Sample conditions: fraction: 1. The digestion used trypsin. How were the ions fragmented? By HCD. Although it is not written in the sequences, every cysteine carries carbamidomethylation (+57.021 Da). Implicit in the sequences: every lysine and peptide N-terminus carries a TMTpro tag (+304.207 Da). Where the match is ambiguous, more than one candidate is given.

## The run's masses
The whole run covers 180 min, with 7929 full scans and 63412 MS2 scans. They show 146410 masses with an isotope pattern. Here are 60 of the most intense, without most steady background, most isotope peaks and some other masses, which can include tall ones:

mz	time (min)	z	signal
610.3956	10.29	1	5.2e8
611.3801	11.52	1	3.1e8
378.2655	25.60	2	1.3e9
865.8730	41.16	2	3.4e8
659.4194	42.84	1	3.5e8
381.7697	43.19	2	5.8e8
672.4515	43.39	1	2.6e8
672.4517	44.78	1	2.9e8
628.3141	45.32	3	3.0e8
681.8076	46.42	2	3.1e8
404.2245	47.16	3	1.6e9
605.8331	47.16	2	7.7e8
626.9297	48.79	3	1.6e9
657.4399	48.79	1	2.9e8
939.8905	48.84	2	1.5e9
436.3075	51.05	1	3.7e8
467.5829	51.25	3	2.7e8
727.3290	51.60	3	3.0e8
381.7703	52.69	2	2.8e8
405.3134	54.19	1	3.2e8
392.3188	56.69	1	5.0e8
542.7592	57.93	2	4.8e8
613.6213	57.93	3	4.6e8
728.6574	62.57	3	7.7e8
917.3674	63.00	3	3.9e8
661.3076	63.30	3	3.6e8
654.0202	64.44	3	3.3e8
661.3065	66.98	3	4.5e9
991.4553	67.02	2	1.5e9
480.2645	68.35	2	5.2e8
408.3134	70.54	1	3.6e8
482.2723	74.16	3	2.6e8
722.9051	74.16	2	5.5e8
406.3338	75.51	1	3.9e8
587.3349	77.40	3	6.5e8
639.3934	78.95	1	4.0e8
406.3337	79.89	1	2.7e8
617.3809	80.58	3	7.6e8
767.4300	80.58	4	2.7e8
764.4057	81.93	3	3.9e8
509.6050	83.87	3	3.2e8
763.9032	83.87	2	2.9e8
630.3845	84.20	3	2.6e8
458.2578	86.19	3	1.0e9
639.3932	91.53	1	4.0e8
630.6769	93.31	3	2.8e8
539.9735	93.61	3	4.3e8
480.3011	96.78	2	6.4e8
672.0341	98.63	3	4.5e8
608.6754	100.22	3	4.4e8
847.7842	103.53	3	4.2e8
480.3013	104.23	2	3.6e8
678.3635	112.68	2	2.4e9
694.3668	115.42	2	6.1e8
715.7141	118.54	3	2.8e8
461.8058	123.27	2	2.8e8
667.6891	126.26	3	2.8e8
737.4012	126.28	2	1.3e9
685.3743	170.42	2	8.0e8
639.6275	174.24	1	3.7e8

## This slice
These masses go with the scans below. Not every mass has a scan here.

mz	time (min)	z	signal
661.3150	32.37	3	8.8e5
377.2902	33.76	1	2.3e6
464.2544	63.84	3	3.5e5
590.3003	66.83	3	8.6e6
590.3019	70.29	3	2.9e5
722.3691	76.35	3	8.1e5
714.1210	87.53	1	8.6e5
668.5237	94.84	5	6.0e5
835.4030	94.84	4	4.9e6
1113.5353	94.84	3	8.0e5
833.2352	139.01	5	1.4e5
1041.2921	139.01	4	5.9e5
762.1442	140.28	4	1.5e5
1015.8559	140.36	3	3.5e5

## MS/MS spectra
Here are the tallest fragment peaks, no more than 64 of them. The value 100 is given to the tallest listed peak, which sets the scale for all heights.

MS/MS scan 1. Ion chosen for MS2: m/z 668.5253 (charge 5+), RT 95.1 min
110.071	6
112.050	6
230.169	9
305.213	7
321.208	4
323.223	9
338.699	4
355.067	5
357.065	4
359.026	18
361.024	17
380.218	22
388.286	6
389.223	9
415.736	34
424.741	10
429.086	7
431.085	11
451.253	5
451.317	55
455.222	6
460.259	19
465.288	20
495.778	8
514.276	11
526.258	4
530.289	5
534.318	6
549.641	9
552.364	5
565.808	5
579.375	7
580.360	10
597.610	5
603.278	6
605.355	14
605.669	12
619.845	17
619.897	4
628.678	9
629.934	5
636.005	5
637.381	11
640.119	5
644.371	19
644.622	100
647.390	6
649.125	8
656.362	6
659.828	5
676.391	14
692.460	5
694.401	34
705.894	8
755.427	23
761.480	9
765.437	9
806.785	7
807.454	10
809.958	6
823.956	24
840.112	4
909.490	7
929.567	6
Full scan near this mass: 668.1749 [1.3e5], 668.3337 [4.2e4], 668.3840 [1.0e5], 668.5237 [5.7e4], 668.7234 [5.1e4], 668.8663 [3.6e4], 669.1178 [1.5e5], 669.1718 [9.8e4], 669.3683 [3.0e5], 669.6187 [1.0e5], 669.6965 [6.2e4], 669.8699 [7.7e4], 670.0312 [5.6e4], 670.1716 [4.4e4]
What each peak is: 451.32 y1, 580.36 y2, 637.38 y3, 694.40 y4, 765.44 y5, 909.49 y7, 534.32 b3, 605.36 b4, 676.39 b5, 338.70 y4-H2O²⁺, 659.83 y12-H2O²⁺, 305.21 intact tag
Possible peptides: {"ASAAATAAAS[+79.9663]AATAASAASGSPGSGEGSAGGEK": 0.55, "ASAAAT[+79.9663]AAASAATAASAASGSPGSGEGSAGGEK": 0.25}
The fragments leave the site open.

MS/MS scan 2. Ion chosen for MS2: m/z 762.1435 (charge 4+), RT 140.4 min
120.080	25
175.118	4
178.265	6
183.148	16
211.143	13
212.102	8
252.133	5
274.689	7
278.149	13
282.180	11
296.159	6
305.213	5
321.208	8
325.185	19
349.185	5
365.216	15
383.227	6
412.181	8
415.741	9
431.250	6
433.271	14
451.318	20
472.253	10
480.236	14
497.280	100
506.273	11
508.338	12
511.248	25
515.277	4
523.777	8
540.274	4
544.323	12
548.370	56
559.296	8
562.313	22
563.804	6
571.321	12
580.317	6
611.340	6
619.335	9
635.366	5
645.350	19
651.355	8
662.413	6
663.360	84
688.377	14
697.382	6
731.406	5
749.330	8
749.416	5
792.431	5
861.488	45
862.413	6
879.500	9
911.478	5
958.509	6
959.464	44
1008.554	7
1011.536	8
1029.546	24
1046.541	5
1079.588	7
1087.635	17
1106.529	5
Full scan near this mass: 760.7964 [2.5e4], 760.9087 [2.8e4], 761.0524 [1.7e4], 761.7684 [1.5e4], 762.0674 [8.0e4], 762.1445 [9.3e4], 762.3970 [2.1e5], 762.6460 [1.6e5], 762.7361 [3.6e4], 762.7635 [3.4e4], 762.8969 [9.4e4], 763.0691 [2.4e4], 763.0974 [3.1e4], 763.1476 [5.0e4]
What each peak is: 175.12 y1, 497.28 y4, 749.33 y6, 862.41 y7, 959.46 y8, 480.24 y8²⁺, 1106.53 y9, 433.27 b1, 562.31 b2, 663.36 b3, 958.51 b6, 1029.55 b7, 580.32 y5-H3PO4, 651.36 y6-H3PO4, 861.49 y8-H3PO4, 431.25 y8-H3PO4²⁺, 1008.55 y9-H3PO4, 1079.59 y10-H3PO4, 611.34 y12-H3PO4²⁺, 645.35 b3-H2O, 1011.54 b7-H2O, 635.37 a3, 183.15 int PI-CO, 211.14 int PI, 278.15 int TPP-H2O, 282.18 int API, 296.16 int TPP, 383.23 int TAPI, 120.08 immonium F, 305.21 intact tag
Possible peptides: {"QETPPTAPIATVESAAAFPLAT[+79.9663]PPQR": 0.99}

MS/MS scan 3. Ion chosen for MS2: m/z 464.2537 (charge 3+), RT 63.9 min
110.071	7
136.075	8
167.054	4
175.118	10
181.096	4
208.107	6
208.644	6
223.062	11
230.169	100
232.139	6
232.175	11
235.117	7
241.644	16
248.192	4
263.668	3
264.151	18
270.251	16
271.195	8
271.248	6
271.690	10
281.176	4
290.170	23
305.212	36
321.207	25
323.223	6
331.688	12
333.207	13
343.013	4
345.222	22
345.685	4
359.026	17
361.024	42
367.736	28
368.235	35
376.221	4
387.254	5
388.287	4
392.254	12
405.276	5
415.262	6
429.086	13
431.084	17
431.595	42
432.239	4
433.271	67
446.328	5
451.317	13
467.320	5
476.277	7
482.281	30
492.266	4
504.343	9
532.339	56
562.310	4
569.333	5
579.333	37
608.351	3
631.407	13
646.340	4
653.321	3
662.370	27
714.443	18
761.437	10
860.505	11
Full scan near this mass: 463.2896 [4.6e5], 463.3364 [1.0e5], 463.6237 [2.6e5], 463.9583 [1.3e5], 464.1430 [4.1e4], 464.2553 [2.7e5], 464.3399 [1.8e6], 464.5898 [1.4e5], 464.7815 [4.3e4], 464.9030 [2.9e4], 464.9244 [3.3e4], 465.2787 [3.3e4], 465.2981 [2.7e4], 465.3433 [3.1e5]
What each peak is: 175.12 y1, 232.14 y2, 345.22 y3, 482.28 y4, 241.64 y4²⁺, 579.33 y5, 290.17 y5²⁺, 433.27 b1, 532.34 b2, 631.41 b3, 562.31 y5-NH3, 662.37 y6-H3PO4, 331.69 y6-H3PO4²⁺, 761.44 y7-H3PO4, 860.51 y8-H3PO4, 714.44 b4-H3PO4, 405.28 a1, 504.34 a2, 431.60 precursor-H3PO4³⁺, 235.12 int PH, 110.07 immonium H, 305.21 intact tag
Possible peptides: {"QVVT[+79.9663]PHLGR": 0.99}

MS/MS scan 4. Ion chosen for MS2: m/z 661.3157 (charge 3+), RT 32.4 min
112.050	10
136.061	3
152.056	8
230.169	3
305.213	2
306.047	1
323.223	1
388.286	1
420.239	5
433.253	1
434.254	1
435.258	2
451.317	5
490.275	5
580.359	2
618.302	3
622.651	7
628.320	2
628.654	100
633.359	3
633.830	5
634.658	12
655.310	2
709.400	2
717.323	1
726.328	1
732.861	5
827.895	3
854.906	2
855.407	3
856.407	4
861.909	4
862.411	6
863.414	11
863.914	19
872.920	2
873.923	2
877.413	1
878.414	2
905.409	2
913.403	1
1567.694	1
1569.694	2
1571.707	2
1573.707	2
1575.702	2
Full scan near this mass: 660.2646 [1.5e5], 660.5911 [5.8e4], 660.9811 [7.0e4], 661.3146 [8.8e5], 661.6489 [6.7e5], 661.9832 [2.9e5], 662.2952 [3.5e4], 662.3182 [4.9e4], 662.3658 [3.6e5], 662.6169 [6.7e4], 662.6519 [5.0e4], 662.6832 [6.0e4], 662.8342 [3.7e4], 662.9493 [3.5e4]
What each peak is: 451.32 y1, 580.36 y2, 709.40 y3, 433.25 y4²⁺, 490.28 y5²⁺, 633.83 y8²⁺, 717.32 y9²⁺, 420.24 b1, 732.86 y10-H3PO4²⁺, 618.30 b3-H3PO4, 905.41 b6-H3PO4, 628.65 precursor-H3PO4³⁺, 655.31 precursor-H2O³⁺, 305.21 intact tag
Possible peptides: {"DES[+79.9663]GTENREEK": 0.98}

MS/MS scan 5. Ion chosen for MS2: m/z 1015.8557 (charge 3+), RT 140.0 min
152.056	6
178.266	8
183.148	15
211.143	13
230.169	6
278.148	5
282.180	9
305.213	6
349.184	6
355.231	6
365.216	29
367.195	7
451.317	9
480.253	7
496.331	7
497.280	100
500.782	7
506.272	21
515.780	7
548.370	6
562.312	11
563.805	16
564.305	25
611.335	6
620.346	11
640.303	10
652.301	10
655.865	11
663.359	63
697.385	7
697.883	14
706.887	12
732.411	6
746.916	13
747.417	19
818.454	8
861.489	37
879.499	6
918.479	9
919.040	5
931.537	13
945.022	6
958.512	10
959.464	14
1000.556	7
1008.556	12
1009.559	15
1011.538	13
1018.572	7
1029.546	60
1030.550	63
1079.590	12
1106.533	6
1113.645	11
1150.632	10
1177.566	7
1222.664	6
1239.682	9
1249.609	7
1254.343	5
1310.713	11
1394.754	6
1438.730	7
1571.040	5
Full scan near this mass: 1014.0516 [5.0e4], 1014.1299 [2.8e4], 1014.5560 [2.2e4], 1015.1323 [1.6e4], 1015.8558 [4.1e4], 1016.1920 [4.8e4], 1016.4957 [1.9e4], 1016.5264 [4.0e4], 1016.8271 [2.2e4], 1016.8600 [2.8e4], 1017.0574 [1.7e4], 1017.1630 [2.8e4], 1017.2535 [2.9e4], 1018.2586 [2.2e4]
The same neutral mass as scan 2, in a different charge state and at about the same time. The peaks in common include that scan's b2, b3, b6, b7, y4, y8 and y9.
What each peak is: 497.28 y4, 959.46 y8, 1106.53 y9, 1177.57 y10, 562.31 b2, 663.36 b3, 958.51 b6, 1029.55 b7, 1239.68 b9, 1310.71 b10, 480.25 y4-NH3, 861.49 y8-H3PO4, 1008.56 y9-H3PO4, 1079.59 y10-H3PO4, 1150.63 y11-H3PO4, 611.34 y12-H3PO4²⁺, 1011.54 b7-H2O, 1222.66 b9-NH3, 183.15 int PI-CO, 211.14 int PI, 282.18 int API, 367.20 int PPTA, 305.21 intact tag, 1009.56 y9-H3PO4 isotope, 1030.55 b7 isotope
Possible peptides: {"QETPPTAPIATVESAAAFPLAT[+79.9663]PPQR": 0.85}

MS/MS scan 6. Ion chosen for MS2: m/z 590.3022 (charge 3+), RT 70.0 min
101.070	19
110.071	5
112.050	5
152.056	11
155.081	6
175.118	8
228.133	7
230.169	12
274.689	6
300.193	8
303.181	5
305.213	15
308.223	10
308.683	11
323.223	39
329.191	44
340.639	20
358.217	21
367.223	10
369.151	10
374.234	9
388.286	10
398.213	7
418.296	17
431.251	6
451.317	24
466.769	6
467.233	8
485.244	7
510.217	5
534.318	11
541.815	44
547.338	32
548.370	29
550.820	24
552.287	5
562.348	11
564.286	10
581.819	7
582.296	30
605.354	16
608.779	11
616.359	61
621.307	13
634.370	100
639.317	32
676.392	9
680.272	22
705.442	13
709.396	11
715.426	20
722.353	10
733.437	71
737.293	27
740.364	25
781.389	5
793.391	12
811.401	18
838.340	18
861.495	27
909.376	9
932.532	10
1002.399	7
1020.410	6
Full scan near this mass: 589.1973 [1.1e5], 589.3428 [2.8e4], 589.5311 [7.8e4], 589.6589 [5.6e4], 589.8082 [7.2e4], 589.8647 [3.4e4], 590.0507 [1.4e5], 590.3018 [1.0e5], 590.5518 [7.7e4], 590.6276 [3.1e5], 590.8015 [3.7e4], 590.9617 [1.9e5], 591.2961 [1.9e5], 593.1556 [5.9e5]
What each peak is: 175.12 y1, 329.19 y3, 680.27 y6, 340.64 y6²⁺, 737.29 y7, 369.15 y7²⁺, 838.34 y8, 909.38 y9, 418.30 b1, 398.21 y4-H3PO4, 485.24 y5-H3PO4, 582.30 y6-H3PO4, 639.32 y7-H3PO4, 740.36 y8-H3PO4, 811.40 y9-H3PO4, 1020.41 y10-NH3, 510.22 y10-H2O²⁺, 616.36 b3-NH3, 715.43 b4-NH3, 101.07 immonium Q, 305.21 intact tag
Possible peptides: {"LQSVQATGPSS[+79.9663]PGR": 0.98}

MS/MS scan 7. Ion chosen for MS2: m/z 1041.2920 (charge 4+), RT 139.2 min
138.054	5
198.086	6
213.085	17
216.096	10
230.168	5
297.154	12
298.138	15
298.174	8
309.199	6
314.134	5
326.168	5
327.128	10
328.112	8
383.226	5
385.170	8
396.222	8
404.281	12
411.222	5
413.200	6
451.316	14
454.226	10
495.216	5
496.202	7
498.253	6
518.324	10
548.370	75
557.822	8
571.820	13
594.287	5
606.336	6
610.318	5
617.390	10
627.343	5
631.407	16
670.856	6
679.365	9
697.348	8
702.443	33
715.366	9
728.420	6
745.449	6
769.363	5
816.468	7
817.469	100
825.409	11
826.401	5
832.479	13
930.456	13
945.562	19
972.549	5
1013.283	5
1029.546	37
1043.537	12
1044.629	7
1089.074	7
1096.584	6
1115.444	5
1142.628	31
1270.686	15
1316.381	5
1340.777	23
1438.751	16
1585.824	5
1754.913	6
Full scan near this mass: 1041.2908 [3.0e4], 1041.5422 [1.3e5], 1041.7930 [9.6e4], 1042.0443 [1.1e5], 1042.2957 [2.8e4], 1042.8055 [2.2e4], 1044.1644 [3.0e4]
What each peak is: 451.32 y1, 548.37 y2, 715.37 y3, 930.46 y5, 1043.54 y6, 1438.75 y10, 404.28 b1, 518.32 b2, 631.41 b3, 702.44 b4, 817.47 b5, 1029.55 b7, 1142.63 b8, 1270.69 b9, 1585.82 b12, 617.39 y3-H3PO4, 309.20 y3-H3PO4²⁺, 745.45 y4-H3PO4, 825.41 y4-H2O, 826.40 y4-NH3, 832.48 y5-H3PO4, 945.56 y6-H3PO4, 1044.63 y7-H3PO4, 1340.78 y10-H3PO4, 1754.91 b14-NH3, 198.09 int QS-H2O, 213.09 int DP, 216.10 int QS, 297.15 int QPA, 298.14 int PEA, 314.13 int SPE, 326.17 int PDI, 328.11 int DPD, 385.17 int SPEA, 396.22 int PAQV, 411.22 int PEAI, 454.23 int PDIQ, 610.32 int PEAIAQ
Possible peptides: {"VNIADPDIQSEVSVQSPEAIAQQPAQVLSQS[+79.9663]PK": 0.99}

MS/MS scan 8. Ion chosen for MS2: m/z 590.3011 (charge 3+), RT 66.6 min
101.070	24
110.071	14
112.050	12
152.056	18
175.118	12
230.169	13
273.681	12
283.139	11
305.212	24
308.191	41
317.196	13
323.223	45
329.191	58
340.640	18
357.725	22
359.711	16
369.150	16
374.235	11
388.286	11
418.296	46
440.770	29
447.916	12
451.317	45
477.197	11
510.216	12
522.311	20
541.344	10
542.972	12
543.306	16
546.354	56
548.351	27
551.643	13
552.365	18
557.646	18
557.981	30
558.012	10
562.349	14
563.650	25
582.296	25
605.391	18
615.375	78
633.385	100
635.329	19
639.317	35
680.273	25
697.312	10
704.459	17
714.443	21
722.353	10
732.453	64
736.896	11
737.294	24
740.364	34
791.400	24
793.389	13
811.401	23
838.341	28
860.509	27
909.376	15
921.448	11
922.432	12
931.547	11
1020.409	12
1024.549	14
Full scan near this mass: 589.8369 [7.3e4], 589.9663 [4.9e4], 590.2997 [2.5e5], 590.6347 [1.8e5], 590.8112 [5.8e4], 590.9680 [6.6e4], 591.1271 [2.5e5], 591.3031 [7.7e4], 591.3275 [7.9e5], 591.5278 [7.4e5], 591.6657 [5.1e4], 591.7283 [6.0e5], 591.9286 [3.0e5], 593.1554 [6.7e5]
Same precursor as scan 6, but 3 min earlier. The peaks in common include that scan's y1, y3, y6, y6²⁺, y7, y7²⁺, y8 and y9.
What each peak is: 175.12 y1, 329.19 y3, 680.27 y6, 340.64 y6²⁺, 737.29 y7, 369.15 y7²⁺, 838.34 y8, 909.38 y9, 418.30 b1, 546.35 b2, 633.39 b3, 732.45 b4, 860.51 b5, 931.55 b6, 582.30 y6-H3PO4, 639.32 y7-H3PO4, 740.36 y8-H3PO4, 811.40 y9-H3PO4, 1020.41 y10-NH3, 510.22 y10-H2O²⁺, 615.38 b3-H2O, 714.44 b4-H2O, 605.39 a3, 704.46 a4, 101.07 immonium Q, 305.21 intact tag
Possible peptides: {"LQSVQATGPSS[+79.9663]PGR": 0.90, "LQSVQATGPS[+79.9663]SPGR": 0.05}
The fragments leave the site open.

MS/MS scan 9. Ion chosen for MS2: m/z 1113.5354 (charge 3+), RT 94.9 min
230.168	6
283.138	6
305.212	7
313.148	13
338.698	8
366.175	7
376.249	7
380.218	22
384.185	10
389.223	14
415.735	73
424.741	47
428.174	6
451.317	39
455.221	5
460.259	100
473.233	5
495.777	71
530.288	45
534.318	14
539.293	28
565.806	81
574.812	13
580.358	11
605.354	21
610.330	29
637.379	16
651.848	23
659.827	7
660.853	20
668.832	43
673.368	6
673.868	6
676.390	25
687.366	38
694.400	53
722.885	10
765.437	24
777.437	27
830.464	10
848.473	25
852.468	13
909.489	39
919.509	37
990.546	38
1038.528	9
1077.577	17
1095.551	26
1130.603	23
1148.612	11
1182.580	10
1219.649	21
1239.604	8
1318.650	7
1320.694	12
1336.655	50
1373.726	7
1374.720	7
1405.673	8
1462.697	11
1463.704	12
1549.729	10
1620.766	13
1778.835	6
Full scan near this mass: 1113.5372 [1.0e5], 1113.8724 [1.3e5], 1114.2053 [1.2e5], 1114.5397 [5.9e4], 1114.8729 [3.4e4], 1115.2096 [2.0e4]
What each peak is: 451.32 y1, 580.36 y2, 637.38 y3, 694.40 y4, 765.44 y5, 852.47 y6, 909.49 y7, 1038.53 y8, 1095.55 y9, 1182.58 y10, 1239.60 y11, 1336.66 y12, 668.83 y12²⁺, 376.25 b1, 534.32 b3, 605.35 b4, 676.39 b5, 777.44 b6, 848.47 b7, 919.51 b8, 990.55 b9, 1077.58 b10, 1148.61 b11, 1219.65 b12, 1320.69 b13, 338.70 y4-H2O²⁺, 1318.65 y12-H2O, 659.83 y12-H2O²⁺, 1405.67 y13-H3PO4, 1462.70 y14-H3PO4, 1549.73 y15-H3PO4, 1620.77 y16-H3PO4, 1778.84 y18-H3PO4, 830.46 b7-H2O, 1130.60 b11-H2O, 1373.73 b14-H2O, 428.17 int PGSGE, 305.21 intact tag, 1374.72 b14-H2O isotope, 1463.70 y14-H3PO4 isotope
Possible peptides: {"ASAAATAAASAATAASAASGS[+79.9663]PGSGEGSAGGEK": 0.90, "ASAAATAAASAATAASAAS[+79.9663]GSPGSGEGSAGGEK": 0.05}
The fragments leave the site open.

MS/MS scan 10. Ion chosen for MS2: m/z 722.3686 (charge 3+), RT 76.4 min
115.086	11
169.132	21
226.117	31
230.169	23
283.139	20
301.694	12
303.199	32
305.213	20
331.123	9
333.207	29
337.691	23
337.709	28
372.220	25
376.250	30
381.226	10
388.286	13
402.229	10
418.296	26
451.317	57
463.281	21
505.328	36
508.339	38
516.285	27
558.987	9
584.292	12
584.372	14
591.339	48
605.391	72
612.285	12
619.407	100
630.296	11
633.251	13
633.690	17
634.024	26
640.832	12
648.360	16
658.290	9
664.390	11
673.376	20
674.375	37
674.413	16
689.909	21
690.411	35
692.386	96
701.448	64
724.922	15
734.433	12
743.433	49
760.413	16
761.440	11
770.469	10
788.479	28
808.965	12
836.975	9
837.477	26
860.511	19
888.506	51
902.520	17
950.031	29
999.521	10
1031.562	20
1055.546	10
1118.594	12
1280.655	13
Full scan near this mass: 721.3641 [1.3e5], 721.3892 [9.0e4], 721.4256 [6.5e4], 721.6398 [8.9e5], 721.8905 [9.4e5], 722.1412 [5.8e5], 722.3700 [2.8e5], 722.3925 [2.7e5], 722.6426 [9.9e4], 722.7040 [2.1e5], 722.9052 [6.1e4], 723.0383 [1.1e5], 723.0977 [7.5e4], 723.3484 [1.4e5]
What each peak is: 451.32 y1, 508.34 y2, 605.39 y3, 303.20 y3²⁺, 418.30 b1, 505.33 b2, 701.45 b4, 788.48 b5, 902.52 b6, 1031.56 b7, 1118.59 b8, 674.41 y4-H3PO4, 337.71 y4-H3PO4²⁺, 761.44 y5-H3PO4, 381.23 y5-H3PO4²⁺, 584.37 b3-H2O, 770.47 b5-H2O, 331.12 int SNE, 305.21 intact tag
Possible peptides: {"ISPVSNESTSSS[+79.9663]PGK": 0.98}

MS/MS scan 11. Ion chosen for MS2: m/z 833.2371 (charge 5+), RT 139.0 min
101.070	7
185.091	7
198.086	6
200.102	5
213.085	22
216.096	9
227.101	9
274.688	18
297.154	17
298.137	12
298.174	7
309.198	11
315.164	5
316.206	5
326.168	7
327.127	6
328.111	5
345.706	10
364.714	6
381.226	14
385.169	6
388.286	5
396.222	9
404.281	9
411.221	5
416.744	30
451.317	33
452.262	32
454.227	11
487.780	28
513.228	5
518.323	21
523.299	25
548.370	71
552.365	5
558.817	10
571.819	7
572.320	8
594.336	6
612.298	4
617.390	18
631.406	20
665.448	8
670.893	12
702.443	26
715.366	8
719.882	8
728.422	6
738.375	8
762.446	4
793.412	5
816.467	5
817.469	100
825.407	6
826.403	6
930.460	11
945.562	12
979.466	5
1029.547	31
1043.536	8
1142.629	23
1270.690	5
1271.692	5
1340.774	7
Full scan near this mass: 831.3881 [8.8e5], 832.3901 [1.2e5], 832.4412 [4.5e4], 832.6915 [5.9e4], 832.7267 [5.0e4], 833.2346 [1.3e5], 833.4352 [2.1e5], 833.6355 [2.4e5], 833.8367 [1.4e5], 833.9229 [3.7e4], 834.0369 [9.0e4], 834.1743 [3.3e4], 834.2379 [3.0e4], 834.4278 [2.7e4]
The same neutral mass as scan 7, in a different charge state and at about the same time. Recurring here: that scan's b7, b8, b9, y1, y2, y3, y5 and y6.
What each peak is: 451.32 y1, 548.37 y2, 274.69 y2²⁺, 715.37 y3, 930.46 y5, 1043.54 y6, 719.88 y10²⁺, 404.28 b1, 518.32 b2, 631.41 b3, 702.44 b4, 817.47 b5, 1029.55 b7, 1142.63 b8, 1270.69 b9, 617.39 y3-H3PO4, 309.20 y3-H3PO4²⁺, 825.41 y4-H2O, 826.40 y4-NH3, 416.74 y5-H3PO4²⁺, 945.56 y6-H3PO4, 1340.77 y10-H3PO4, 670.89 y10-H3PO4²⁺, 185.09 int SP, 198.09 int QS-H2O, 200.10 int AQ, 213.09 int DP, 216.10 int QS, 227.10 int PE, 297.15 int QPA, 298.14 int PEA, 315.16 int SVQ, 326.17 int PDI, 328.11 int DPD, 385.17 int SPEA, 396.22 int PAQV, 411.22 int PEAI, 454.23 int PDIQ, 101.07 immonium Q, 1271.69 b9 isotope
Possible peptides: {"VNIADPDIQSEVSVQSPEAIAQQPAQVLSQS[+79.9663]PK": 0.90}

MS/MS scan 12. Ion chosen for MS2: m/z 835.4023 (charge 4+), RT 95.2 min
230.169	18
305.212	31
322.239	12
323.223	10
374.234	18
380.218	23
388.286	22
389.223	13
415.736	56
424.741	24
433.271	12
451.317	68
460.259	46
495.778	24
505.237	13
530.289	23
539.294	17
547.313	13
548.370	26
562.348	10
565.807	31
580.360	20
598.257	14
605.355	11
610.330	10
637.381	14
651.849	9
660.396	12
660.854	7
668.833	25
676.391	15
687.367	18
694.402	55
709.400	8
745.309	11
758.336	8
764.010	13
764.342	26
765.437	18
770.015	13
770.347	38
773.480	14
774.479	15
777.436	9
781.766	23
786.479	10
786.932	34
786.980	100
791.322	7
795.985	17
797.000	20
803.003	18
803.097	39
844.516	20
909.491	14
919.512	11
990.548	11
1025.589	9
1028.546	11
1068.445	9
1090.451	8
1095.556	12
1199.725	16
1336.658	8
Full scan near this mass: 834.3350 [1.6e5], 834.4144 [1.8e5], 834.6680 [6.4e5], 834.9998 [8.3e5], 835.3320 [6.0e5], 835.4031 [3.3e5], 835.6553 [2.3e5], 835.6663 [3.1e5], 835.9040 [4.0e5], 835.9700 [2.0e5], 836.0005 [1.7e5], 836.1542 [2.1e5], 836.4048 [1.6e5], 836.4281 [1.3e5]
What each peak is: 451.32 y1, 580.36 y2, 637.38 y3, 694.40 y4, 765.44 y5, 909.49 y7, 1095.56 y9, 1336.66 y12, 668.83 y12²⁺, 605.36 b4, 676.39 b5, 777.44 b6, 919.51 b8, 990.55 b9, 562.35 y2-H2O, 305.21 intact tag
Possible peptides: {"ASAAATAAAS[+79.9663]AATAASAASGSPGSGEGSAGGEK": 0.35, "ASAAATAAASAATAASAASGS[+79.9663]PGSGEGSAGGEK": 0.20, "ASAAATAAASAAT[+79.9663]AASAASGSPGSGEGSAGGEK": 0.10, "ASAAATAAASAATAAS[+79.9663]AASGSPGSGEGSAGGEK": 0.10}
The fragments leave the site open.

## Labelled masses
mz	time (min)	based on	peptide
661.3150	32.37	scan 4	DES[+79.9663]GTENREEK
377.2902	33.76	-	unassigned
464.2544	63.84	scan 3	QVVT[+79.9663]PHLGR
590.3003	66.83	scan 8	LQSVQATGPSS[+79.9663]PGR (site uncertain)
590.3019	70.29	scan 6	LQSVQATGPSS[+79.9663]PGR
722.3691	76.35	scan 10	ISPVSNESTSSS[+79.9663]PGK
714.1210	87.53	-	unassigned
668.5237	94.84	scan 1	ASAAATAAAS[+79.9663]AATAASAASGSPGSGEGSAGGEK (uncertain)
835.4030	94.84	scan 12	ASAAATAAAS[+79.9663]AATAASAASGSPGSGEGSAGGEK (only a guess)
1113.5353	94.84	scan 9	ASAAATAAASAATAASAASGS[+79.9663]PGSGEGSAGGEK (site uncertain)
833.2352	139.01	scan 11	VNIADPDIQSEVSVQSPEAIAQQPAQVLSQS[+79.9663]PK
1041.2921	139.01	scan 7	VNIADPDIQSEVSVQSPEAIAQQPAQVLSQS[+79.9663]PK
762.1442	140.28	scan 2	QETPPTAPIATVESAAAFPLAT[+79.9663]PPQR
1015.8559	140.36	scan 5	QETPPTAPIATVESAAAFPLAT[+79.9663]PPQR